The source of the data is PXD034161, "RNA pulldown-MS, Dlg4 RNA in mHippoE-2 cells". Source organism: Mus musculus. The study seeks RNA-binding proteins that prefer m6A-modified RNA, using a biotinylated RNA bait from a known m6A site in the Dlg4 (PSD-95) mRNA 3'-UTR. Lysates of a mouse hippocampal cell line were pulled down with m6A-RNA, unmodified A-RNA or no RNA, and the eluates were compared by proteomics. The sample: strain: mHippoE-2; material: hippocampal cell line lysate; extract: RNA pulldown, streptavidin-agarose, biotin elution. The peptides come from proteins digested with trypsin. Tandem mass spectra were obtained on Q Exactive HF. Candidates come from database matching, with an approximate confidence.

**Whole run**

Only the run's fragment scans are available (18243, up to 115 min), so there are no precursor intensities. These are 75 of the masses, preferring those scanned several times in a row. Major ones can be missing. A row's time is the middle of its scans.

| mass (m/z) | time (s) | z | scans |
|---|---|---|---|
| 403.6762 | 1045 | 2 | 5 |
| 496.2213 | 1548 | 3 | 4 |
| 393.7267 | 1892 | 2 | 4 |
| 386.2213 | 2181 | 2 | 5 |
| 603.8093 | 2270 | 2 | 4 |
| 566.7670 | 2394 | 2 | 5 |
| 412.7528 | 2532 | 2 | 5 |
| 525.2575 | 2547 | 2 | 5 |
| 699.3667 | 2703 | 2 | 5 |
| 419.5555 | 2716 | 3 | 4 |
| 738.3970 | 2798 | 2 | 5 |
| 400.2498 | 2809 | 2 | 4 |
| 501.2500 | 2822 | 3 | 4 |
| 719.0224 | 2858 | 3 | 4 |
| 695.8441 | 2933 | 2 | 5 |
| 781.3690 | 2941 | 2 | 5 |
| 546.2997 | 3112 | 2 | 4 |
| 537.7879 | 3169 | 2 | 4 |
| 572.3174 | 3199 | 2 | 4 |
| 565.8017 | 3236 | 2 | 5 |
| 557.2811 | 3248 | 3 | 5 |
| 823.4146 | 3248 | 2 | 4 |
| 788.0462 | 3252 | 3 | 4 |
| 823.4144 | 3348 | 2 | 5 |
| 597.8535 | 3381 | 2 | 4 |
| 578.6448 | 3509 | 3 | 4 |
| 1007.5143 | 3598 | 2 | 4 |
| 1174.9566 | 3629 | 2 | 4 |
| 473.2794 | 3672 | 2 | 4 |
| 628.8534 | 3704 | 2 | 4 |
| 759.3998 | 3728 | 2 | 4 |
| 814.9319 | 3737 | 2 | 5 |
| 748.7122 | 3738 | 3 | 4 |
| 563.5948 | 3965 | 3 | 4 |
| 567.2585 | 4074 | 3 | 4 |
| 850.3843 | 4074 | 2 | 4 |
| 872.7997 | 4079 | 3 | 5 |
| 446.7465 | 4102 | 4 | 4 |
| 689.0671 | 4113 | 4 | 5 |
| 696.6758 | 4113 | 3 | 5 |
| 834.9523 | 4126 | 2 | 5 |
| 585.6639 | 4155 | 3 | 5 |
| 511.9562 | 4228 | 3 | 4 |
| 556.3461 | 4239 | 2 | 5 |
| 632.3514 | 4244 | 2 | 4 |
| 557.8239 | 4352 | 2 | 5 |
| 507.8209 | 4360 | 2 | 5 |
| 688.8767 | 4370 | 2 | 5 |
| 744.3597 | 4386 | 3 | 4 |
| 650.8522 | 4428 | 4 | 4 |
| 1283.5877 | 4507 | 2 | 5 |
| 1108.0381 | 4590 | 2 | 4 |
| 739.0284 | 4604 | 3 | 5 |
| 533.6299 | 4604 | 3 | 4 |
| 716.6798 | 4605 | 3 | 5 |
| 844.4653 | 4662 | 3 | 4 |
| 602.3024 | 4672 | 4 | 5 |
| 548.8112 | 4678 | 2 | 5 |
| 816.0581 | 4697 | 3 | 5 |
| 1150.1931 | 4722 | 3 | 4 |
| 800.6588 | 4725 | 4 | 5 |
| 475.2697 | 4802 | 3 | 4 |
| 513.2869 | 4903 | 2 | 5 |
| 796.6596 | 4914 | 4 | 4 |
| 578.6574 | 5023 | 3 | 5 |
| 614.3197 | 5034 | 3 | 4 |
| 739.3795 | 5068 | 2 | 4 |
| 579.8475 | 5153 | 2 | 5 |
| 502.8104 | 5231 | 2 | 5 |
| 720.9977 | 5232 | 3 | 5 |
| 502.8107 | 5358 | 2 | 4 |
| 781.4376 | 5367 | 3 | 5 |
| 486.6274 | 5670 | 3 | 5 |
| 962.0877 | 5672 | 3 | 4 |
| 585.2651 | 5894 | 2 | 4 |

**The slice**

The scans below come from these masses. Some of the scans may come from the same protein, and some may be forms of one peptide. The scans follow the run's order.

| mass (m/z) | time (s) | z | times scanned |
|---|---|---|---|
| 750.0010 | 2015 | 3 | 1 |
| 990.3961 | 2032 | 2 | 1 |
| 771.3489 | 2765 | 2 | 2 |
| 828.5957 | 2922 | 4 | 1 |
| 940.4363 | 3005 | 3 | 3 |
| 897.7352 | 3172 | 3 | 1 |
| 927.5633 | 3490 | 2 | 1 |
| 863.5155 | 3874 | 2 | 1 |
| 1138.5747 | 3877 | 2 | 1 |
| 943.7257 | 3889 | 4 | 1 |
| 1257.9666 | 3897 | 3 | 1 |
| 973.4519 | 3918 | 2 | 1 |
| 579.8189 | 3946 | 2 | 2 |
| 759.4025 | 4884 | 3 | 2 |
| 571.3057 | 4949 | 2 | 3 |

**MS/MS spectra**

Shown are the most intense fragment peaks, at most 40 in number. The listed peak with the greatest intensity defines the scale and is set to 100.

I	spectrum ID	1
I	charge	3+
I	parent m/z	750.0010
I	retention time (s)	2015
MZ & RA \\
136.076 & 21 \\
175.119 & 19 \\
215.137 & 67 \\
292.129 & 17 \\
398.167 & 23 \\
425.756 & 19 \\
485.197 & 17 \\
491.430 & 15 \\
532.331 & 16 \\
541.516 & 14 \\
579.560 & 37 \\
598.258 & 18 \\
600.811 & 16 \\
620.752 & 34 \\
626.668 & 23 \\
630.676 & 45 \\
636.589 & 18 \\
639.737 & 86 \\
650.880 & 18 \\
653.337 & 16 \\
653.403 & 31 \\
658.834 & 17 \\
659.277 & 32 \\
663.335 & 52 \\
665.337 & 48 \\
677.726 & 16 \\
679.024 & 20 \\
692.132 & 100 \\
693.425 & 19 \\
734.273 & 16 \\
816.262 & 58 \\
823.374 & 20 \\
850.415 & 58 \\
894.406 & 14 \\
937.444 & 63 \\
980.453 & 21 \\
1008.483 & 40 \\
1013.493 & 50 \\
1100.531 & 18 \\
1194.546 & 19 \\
Peptide call: RKEYMDAC[Carbamidomethyl]GEASGQSFQQR [probable]
Protein: Zinc finger CCHC domain-containing protein 8 (Zcchc8, Q9CYA6)
Peak annotations: 175.119 y(1); 665.337 y(5); 850.415 y(7); 937.444 y(8); 1008.483 y(9); 1194.546 y(11); 823.374 b(6); 894.406 b(7); 620.752 b(10)(2+); 136.076 imm Y

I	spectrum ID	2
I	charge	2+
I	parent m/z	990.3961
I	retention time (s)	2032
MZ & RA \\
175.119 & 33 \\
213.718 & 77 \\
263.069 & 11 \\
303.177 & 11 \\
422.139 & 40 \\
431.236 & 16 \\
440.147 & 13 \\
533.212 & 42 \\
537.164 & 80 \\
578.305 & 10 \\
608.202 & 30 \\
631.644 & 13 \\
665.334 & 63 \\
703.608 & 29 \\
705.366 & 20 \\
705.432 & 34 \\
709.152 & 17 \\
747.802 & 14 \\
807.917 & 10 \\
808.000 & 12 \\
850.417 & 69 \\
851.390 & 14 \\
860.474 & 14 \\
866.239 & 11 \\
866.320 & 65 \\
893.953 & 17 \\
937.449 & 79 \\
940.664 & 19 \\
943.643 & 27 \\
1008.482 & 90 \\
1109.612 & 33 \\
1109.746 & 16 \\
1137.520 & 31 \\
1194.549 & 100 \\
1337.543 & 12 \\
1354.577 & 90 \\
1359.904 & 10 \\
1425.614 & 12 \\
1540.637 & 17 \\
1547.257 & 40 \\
Against scan 1, the neutral mass is about 268.20 Da lighter. Recurring here: that scan's y(1), y(5), y(7), y(8), y(9) and y(11).
Peptide call: EYM[Oxidation]DAC[Carbamidomethyl]GEASGQSFQQR [secure]
Protein: Zinc finger CCHC domain-containing protein 8 (Zcchc8, Q9CYA6)
Peak annotations: 175.119 y(1); 303.177 y(2); 431.236 y(3); 578.305 y(4); 665.334 y(5); 850.417 y(7); 937.449 y(8); 1008.482 y(9); 1137.520 y(10); 1194.549 y(11); 1354.577 y(12); 1425.614 y(13); 1540.637 y(14); 440.147 b(3); 1337.543 y(12)-NH3; 422.139 b(3)-H2O; 537.164 b(4)-H2O; 608.202 b(5)-H2O; 263.069 internal M[Oxidation]D

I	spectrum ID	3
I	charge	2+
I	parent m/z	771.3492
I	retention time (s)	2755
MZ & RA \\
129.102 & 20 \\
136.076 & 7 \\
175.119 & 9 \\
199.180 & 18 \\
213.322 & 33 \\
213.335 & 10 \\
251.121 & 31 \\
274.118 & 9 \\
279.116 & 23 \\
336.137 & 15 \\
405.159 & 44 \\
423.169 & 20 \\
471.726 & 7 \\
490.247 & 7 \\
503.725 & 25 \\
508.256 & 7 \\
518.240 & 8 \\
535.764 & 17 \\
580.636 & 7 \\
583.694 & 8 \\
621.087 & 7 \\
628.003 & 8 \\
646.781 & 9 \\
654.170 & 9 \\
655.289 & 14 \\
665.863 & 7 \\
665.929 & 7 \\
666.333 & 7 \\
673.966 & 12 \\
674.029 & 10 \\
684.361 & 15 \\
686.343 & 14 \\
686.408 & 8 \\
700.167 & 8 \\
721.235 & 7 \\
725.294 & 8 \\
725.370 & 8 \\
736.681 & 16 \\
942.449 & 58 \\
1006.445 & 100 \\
Peptide call: MFGSIPM[Oxidation]QAC[Carbamidomethyl]QQK [probable]
Protein: Zinc finger CCHC domain-containing protein 8 (Zcchc8, Q9CYA6)
Peak annotations: 1006.445 y(8); 503.725 y(8)(2+); 279.116 b(2); 336.137 b(3); 423.169 b(4); 129.102 y(1)-H2O; 942.449 y(8)-CH4SO; 471.726 y(8)-CH4SO(2+); 405.159 b(4)-H2O; 518.240 b(5)-H2O; 251.121 a(2)

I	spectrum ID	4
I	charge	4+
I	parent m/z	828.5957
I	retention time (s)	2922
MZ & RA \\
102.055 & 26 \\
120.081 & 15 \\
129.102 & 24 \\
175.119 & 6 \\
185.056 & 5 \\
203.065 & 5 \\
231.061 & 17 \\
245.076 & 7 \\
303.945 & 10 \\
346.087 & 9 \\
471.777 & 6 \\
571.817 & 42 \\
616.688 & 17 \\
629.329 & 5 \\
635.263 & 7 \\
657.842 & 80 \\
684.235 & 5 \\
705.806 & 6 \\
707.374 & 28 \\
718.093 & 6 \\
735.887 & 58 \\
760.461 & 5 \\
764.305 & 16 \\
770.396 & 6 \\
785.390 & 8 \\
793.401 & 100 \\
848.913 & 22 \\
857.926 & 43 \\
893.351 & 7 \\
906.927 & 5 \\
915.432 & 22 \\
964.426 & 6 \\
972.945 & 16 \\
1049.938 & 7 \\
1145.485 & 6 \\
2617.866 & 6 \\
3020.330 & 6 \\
Peptide call: FKDDEEEEDDDDDEN[Deamidated]GVGDAELQEQLRR [secure]
Protein: Zinc finger CCHC domain-containing protein 8 (Zcchc8, Q9CYA6)
Peak annotations: 175.119 y(1); 471.777 y(7)(2+); 571.817 y(9)(2+); 629.329 y(10)(2+); 657.842 y(11)(2+); 707.374 y(12)(2+); 735.887 y(13)(2+); 793.401 y(14)(2+); 857.926 y(15)(2+); 915.432 y(16)(2+); 972.945 y(17)(2+); 1145.485 y(20)(2+); 635.263 b(5); 764.305 b(6); 893.351 b(7); 684.235 b(11)(2+); 848.913 y(15)-H2O(2+); 906.927 y(16)-NH3(2+); 964.426 y(17)-NH3(2+); 203.065 internal DD-CO; 231.061 internal DD; 245.076 internal DE; 346.087 internal DDD; 102.055 imm E; 120.081 imm F

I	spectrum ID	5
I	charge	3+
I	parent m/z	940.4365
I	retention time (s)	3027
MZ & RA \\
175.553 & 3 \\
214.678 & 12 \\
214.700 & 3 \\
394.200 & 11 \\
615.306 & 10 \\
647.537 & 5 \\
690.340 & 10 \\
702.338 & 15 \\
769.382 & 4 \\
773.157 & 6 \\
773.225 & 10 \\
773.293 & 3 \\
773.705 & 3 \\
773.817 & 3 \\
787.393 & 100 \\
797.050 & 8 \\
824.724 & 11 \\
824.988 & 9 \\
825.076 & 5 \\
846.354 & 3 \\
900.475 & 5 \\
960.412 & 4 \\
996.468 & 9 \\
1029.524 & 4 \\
Peptide call: KEGSAAASPADM[Oxidation]ELDSDVEIPPGSQSSK [probable]
Protein: Zinc finger CCHC domain-containing protein 8 (Zcchc8, Q9CYA6)
Peak annotations: 690.340 y(7); 787.393 y(8); 394.200 y(8)(2+); 900.475 y(9); 1029.524 y(10); 615.306 b(7); 702.338 b(8); 846.354 b(17)(2+); 960.412 b(19)(2+); 769.382 y(8)-H2O

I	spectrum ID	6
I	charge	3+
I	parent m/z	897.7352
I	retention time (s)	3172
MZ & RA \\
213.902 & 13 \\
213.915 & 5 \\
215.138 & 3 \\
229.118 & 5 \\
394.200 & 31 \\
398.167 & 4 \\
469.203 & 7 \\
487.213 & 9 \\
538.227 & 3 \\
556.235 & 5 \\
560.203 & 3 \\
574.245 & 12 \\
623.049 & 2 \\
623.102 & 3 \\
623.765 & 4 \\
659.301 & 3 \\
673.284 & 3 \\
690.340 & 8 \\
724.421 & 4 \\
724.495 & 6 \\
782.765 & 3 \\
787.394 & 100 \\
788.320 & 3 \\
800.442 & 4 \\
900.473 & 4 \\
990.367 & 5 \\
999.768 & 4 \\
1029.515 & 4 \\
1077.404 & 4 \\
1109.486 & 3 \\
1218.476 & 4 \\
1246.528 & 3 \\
Against scan 5, this peptide measures about 128.10 Da lighter. Shared peaks include scan 5's y(7), y(8), y(8)(2+), y(9) and y(10). Moved by the same mass: scan 5's b(7) to 487.213 (b(6) here), b(8) to 574.245 (b(7) here).
Peptide call: EGSAAASPADM[Oxidation]ELDSDVEIPPGSQSSK [probable]
Protein: Zinc finger CCHC domain-containing protein 8 (Zcchc8, Q9CYA6)
Peak annotations: 690.340 y(7); 787.394 y(8); 394.200 y(8)(2+); 900.473 y(9); 1029.515 y(10); 487.213 b(6); 574.245 b(7); 1246.528 b(13); 398.167 b(5)-H2O; 469.203 b(6)-H2O; 556.235 b(7)-H2O; 229.118 internal LD; 560.203 internal PADM[Oxidation]E; 673.284 internal PADM[Oxidation]EL

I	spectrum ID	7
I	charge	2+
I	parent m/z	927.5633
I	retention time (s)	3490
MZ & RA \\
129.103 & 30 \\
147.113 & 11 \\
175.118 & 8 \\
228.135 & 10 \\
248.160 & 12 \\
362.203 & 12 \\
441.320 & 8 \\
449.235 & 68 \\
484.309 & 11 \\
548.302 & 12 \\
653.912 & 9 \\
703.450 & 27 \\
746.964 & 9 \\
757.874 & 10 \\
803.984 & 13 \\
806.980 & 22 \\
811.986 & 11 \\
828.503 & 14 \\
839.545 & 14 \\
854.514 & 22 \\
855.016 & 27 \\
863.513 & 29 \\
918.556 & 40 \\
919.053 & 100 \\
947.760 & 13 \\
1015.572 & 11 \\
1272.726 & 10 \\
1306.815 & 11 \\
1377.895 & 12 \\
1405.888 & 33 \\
Peptide call: KLNILTRPSGILVSNTK [secure]
Protein: Zinc finger CCHC domain-containing protein 8 (Zcchc8, Q9CYA6)
Peak annotations: 147.113 y(1); 248.160 y(2); 362.203 y(3); 449.235 y(4); 548.302 y(5); 1015.572 y(10); 1272.726 y(12); 863.513 y(16)(2+); 839.545 b(7); 1306.815 b(12); 653.912 b(12)(2+); 1405.888 b(13); 703.450 b(13)(2+); 746.964 b(14)(2+); 803.984 b(15)(2+); 854.514 b(16)(2+); 129.103 y(1)-H2O; 1377.895 a(13); 918.556 prec-H2O(2+); 919.053 prec-NH3(2+); 228.135 internal LN; 855.016 b(16)(2+) isotope

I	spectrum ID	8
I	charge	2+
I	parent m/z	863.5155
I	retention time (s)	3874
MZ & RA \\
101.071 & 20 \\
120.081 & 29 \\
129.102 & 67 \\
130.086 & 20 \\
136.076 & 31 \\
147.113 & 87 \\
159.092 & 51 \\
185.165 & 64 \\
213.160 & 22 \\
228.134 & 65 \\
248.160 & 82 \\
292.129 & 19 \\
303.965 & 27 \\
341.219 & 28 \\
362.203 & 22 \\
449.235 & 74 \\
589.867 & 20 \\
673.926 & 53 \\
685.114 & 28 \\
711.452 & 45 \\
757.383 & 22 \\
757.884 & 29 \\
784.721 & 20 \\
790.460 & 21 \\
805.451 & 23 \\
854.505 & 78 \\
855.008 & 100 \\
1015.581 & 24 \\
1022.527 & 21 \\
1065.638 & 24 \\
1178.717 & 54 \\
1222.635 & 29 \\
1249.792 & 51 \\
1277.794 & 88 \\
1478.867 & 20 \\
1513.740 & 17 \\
Compared with scan 7, this peptide measures about 128.10 Da lighter. Shared peaks include that scan's y(1), y(2), y(3), y(4) and y(10). Shifted by that mass, divided by the ion's charge: scan 7's b(7) to 711.452 (b(6) here), b(12) to 1178.717 (b(11) here), b(12)(2+) to 589.867 (b(11)(2+) here), b(13) to 1277.794 (b(12) here), b(16)(2+) to 790.460 (b(15)(2+) here).
Peptide call: LNILTRPSGILVSNTK [secure]
Protein: Zinc finger CCHC domain-containing protein 8 (Zcchc8, Q9CYA6)
Peak annotations: 147.113 y(1); 248.160 y(2); 362.203 y(3); 449.235 y(4); 1015.581 y(10); 228.134 b(2); 341.219 b(3); 711.452 b(6); 1065.638 b(10); 1178.717 b(11); 589.867 b(11)(2+); 1277.794 b(12); 1478.867 b(14); 790.460 b(15)(2+); 129.102 y(1)-H2O; 130.086 y(1)-NH3; 1249.792 a(12); 854.505 prec-H2O(2+); 855.008 prec-NH3(2+); 185.165 internal LV-CO; 213.160 internal LV

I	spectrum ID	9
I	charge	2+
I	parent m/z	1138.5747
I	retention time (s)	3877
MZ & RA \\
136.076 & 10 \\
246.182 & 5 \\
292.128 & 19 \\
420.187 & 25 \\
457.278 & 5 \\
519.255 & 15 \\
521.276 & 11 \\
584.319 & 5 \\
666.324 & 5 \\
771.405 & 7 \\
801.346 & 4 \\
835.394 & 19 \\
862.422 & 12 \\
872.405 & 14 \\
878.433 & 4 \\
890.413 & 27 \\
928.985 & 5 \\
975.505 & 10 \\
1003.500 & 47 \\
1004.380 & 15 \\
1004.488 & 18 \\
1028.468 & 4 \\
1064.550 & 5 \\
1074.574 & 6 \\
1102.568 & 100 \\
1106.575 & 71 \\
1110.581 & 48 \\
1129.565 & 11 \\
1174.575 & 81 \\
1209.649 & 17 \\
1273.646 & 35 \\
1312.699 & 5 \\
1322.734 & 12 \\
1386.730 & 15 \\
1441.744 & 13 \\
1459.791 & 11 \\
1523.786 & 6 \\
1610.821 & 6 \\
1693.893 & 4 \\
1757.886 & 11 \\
Peptide call: YQQVFSHIVPLEGQEM[Oxidation]QVK [secure]
Protein: Zinc finger CCHC domain-containing protein 8 (Zcchc8, Q9CYA6)
Peak annotations: 246.182 y(2); 521.276 y(4); 835.394 y(7); 1174.575 y(10); 1273.646 y(11); 1386.730 y(12); 1523.786 y(13); 1610.821 y(14); 1757.886 y(15); 928.985 y(16)(2+); 292.128 b(2); 420.187 b(3); 519.255 b(4); 666.324 b(5); 890.413 b(7); 1003.500 b(8); 1102.568 b(9); 1312.699 b(11); 1441.744 b(12); 878.433 b(15)(2+); 457.278 y(4)-CH4SO; 1110.581 y(10)-CH4SO; 1209.649 y(11)-CH4SO; 1322.734 y(12)-CH4SO; 1459.791 y(13)-CH4SO; 1693.893 y(15)-CH4SO; 872.405 b(7)-H2O; 862.422 a(7); 975.505 a(8); 1074.574 a(9); 1106.575 prec-CH4SO(2+); 1129.565 prec-H2O(2+); 136.076 imm Y

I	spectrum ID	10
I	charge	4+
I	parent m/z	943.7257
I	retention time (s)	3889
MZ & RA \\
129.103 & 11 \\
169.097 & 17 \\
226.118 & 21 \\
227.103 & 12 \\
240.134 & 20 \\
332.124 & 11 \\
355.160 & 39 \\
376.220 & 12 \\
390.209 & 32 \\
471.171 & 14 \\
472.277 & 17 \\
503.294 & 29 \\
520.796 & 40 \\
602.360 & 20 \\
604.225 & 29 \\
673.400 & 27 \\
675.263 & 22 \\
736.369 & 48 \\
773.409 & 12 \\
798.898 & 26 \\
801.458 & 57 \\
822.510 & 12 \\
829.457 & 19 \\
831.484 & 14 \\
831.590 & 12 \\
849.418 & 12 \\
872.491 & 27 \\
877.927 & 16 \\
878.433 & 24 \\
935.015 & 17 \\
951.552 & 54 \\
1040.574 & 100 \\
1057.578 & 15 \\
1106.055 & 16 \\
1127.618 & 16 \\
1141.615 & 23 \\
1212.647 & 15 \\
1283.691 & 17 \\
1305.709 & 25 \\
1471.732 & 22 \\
Peptide call: ALEKPVLAEPQEPAASVDTAGPEPSC[Carbamidomethyl]SPAAGAAVLSQR [probable]
Protein: Zinc finger CCHC domain-containing protein 8 (Zcchc8, Q9CYA6)
Peak annotations: 390.209 y(3); 503.294 y(4); 602.360 y(5); 673.400 y(6); 801.458 y(8); 872.491 y(9); 520.796 y(11)(2+); 1127.618 y(12); 1471.732 y(15); 736.369 y(15)(2+); 849.418 y(17)(2+); 877.927 y(18)(2+); 822.510 b(8); 951.552 b(9); 1305.709 b(12); 169.097 internal PA; 226.118 internal PQ; 227.103 internal EP; 240.134 internal PAA; 355.160 internal EPQ; 878.433 y(18)(2+) isotope

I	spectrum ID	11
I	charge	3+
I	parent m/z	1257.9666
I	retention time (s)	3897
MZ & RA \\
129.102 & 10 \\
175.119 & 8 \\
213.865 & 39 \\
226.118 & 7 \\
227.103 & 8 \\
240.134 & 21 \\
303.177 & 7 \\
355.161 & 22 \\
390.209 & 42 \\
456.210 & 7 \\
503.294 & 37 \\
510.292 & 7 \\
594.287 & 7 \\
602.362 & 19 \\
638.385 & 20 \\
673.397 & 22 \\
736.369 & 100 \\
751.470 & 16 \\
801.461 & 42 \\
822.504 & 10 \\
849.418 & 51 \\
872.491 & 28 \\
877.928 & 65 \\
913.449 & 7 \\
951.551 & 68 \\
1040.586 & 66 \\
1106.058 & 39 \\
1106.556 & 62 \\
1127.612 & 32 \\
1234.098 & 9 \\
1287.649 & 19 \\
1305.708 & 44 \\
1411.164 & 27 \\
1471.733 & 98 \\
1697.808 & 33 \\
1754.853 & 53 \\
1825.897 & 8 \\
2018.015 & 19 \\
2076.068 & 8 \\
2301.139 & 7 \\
Same neutral mass as scan 10, at another charge and at about the same time. Recurring here: that scan's y(6), y(8), y(9), y(12), y(15), y(15)(2+), y(17)(2+) and y(18)(2+).
Peptide call: ALEKPVLAEPQEPAASVDTAGPEPSC[Carbamidomethyl]SPAAGAAVLSQR [secure]
Protein: Zinc finger CCHC domain-containing protein 8 (Zcchc8, Q9CYA6)
Peak annotations: 175.119 y(1); 303.177 y(2); 390.209 y(3); 503.294 y(4); 602.362 y(5); 673.397 y(6); 801.461 y(8); 872.491 y(9); 1040.586 y(11); 1127.612 y(12); 1287.649 y(13); 1471.733 y(15); 736.369 y(15)(2+); 1697.808 y(17); 849.418 y(17)(2+); 1754.853 y(18); 877.928 y(18)(2+); 1825.897 y(19); 913.449 y(19)(2+); 1234.098 y(26)(2+); 1411.164 y(29)(2+); 638.385 b(6); 751.470 b(7); 822.504 b(8); 951.551 b(9); 1305.708 b(12); 2301.139 b(23); 226.118 internal PQ; 227.103 internal EP; 240.134 internal PAA; 355.161 internal EPQ; 510.292 internal PVLAE; 594.287 internal PQEPAA

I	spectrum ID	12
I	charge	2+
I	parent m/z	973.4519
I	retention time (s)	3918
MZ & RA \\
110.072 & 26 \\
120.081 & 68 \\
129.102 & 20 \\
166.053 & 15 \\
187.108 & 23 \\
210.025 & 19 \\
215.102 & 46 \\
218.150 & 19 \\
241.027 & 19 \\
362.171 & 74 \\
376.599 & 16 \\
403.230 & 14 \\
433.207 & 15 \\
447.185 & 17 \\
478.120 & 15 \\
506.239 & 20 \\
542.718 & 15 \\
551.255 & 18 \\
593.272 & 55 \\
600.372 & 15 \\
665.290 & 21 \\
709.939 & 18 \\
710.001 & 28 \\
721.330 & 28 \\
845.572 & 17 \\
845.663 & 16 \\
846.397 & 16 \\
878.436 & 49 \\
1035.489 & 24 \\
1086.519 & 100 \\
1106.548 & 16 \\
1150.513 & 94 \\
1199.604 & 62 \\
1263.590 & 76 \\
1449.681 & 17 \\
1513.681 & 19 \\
Peptide call: DVFASYLN[Deamidated]SNIQSPSM[Oxidation]R [secure]
Protein: Zinc finger CCHC domain-containing protein 8 (Zcchc8, Q9CYA6)
Peak annotations: 506.239 y(4); 593.272 y(5); 721.330 y(6); 1035.489 y(9); 1150.513 y(10); 1263.590 y(11); 1513.681 y(13); 215.102 b(2); 362.171 b(3); 433.207 b(4); 1086.519 y(10)-CH4SO; 1199.604 y(11)-CH4SO; 665.290 b(6)-H2O; 187.108 a(2); 120.081 imm F

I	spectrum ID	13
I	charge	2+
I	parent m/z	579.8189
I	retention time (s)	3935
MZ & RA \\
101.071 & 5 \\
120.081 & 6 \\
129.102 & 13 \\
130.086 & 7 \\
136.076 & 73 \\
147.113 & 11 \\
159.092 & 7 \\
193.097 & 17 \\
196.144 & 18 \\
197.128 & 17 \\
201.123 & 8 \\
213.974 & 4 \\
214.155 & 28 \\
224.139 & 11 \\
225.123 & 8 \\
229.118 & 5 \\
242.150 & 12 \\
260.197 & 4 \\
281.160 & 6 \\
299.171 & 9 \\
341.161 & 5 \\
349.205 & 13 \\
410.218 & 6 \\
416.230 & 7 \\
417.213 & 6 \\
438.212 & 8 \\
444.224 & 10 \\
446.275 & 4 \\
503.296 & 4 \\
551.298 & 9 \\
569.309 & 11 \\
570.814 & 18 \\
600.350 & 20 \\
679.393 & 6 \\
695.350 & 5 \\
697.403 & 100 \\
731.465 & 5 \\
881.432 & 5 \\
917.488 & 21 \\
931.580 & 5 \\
Peptide call: QLGYPPGWLK [secure]
Protein: Zinc finger CCHC domain-containing protein 8 (Zcchc8, Q9CYA6)
Peak annotations: 147.113 y(1); 260.197 y(2); 446.275 y(3); 503.296 y(4); 600.350 y(5); 697.403 y(6); 349.205 y(6)(2+); 917.488 y(8); 242.150 b(2); 299.171 b(3); 129.102 y(1)-H2O; 130.086 y(1)-NH3; 224.139 b(2)-H2O; 225.123 b(2)-NH3; 281.160 b(3)-H2O; 444.224 b(4)-H2O; 695.350 b(7)-H2O; 881.432 b(8)-H2O; 101.071 a(1); 214.155 a(2); 570.814 prec-H2O(2+); 341.161 internal PGW; 438.212 internal PPGW; 551.298 internal PPGWL; 136.076 imm Y; 159.092 imm W

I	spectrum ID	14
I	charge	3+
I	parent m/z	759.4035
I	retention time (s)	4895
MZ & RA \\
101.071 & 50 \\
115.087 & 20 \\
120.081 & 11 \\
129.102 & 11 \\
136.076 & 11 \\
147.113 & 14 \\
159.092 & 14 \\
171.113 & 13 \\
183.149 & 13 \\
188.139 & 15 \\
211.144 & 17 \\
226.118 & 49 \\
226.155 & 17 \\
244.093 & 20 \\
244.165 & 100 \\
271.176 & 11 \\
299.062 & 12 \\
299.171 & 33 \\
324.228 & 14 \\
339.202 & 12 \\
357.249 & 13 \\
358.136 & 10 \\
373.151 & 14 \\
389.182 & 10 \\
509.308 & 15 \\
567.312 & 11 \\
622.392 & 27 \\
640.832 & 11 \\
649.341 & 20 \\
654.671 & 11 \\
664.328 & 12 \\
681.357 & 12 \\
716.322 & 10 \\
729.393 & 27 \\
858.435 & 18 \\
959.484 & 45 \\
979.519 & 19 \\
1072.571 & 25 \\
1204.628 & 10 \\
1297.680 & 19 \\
Peptide call: LGQPLLNENPQLTEGWEIPK [secure]
Protein: Zinc finger CCHC domain-containing protein 8 (Zcchc8, Q9CYA6)
Peak annotations: 147.113 y(1); 244.165 y(2); 357.249 y(3); 729.393 y(6); 858.435 y(7); 959.484 y(8); 1072.571 y(9); 1297.680 y(11); 649.341 y(11)(2+); 171.113 b(2); 299.171 b(3); 509.308 b(5); 622.392 b(6); 979.519 b(9); 1204.628 b(11); 129.102 y(1)-H2O; 226.155 y(2)-H2O; 640.832 y(11)-NH3(2+); 271.176 a(3); 183.149 internal PL-CO; 211.144 internal PL; 226.118 internal QP; 244.093 internal NE; 324.228 internal PLL; 339.202 internal QPL; 358.136 internal NEN; 373.151 internal EGW; 567.312 internal PLLNE; 681.357 internal PLLNEN; 101.071 imm Q; 159.092 imm W

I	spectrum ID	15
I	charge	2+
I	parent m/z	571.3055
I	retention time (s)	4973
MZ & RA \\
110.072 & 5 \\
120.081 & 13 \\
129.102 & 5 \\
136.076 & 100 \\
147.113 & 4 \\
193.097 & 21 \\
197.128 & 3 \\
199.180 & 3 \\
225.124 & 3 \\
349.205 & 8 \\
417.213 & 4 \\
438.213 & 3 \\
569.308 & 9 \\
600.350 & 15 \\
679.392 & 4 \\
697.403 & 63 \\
Relative to scan 13, this peptide measures about 17.03 Da lighter. Recurring here: scan 13's y(1), y(5), y(6) and y(6)(2+). Moved by the same mass: scan 13's b(2) to 225.124.
Peptide call: [Gln->pyro-Glu]-QLGYPPGWLK [probable]
Protein: Zinc finger CCHC domain-containing protein 8 (Zcchc8, Q9CYA6)
Peak annotations: 147.113 y(1); 600.350 y(5); 697.403 y(6); 349.205 y(6)(2+); 225.124 b(2); 129.102 y(1)-H2O; 197.128 a(2); 438.213 internal PPGW; 136.076 imm Y

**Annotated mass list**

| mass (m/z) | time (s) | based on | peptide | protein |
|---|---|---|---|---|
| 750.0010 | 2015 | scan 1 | RKEYMDAC[Carbamidomethyl]GEASGQSFQQR | Zcchc8 |
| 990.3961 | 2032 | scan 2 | EYM[Oxidation]DAC[Carbamidomethyl]GEASGQSFQQR | Zcchc8 |
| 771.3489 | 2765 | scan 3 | MFGSIPM[Oxidation]QAC[Carbamidomethyl]QQK | Zcchc8 |
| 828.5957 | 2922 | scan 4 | FKDDEEEEDDDDDEN[Deamidated]GVGDAELQEQLRR | Zcchc8 |
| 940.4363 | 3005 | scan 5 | KEGSAAASPADM[Oxidation]ELDSDVEIPPGSQSSK | Zcchc8 |
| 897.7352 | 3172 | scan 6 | EGSAAASPADM[Oxidation]ELDSDVEIPPGSQSSK | Zcchc8 |
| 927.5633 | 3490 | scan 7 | KLNILTRPSGILVSNTK | Zcchc8 |
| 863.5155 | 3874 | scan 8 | LNILTRPSGILVSNTK | Zcchc8 |
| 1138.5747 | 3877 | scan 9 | YQQVFSHIVPLEGQEM[Oxidation]QVK | Zcchc8 |
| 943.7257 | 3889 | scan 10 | ALEKPVLAEPQEPAASVDTAGPEPSC[Carbamidomethyl]SPAAGAAVLSQR | Zcchc8 |
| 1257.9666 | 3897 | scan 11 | ALEKPVLAEPQEPAASVDTAGPEPSC[Carbamidomethyl]SPAAGAAVLSQR | Zcchc8 |
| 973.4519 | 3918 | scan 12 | DVFASYLN[Deamidated]SNIQSPSM[Oxidation]R | Zcchc8 |
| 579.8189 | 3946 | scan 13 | QLGYPPGWLK | Zcchc8 |
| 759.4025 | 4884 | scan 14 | LGQPLLNENPQLTEGWEIPK | Zcchc8 |
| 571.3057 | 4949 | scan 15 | [Gln->pyro-Glu]-QLGYPPGWLK | Zcchc8 |

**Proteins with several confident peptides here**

- Scans 1, 2, 3, 4, 5, 6, 7, 8, 9, 10, 11, 12, 13, 14 and 15: 13 peptides of Zinc finger CCHC domain-containing protein 8 (Zcchc8, Q9CYA6). These scans cover residues 31-58, 76-92, 186-224, 258-276, 318-327, 386-415, 435-462 and 575-612 of its 709 residues.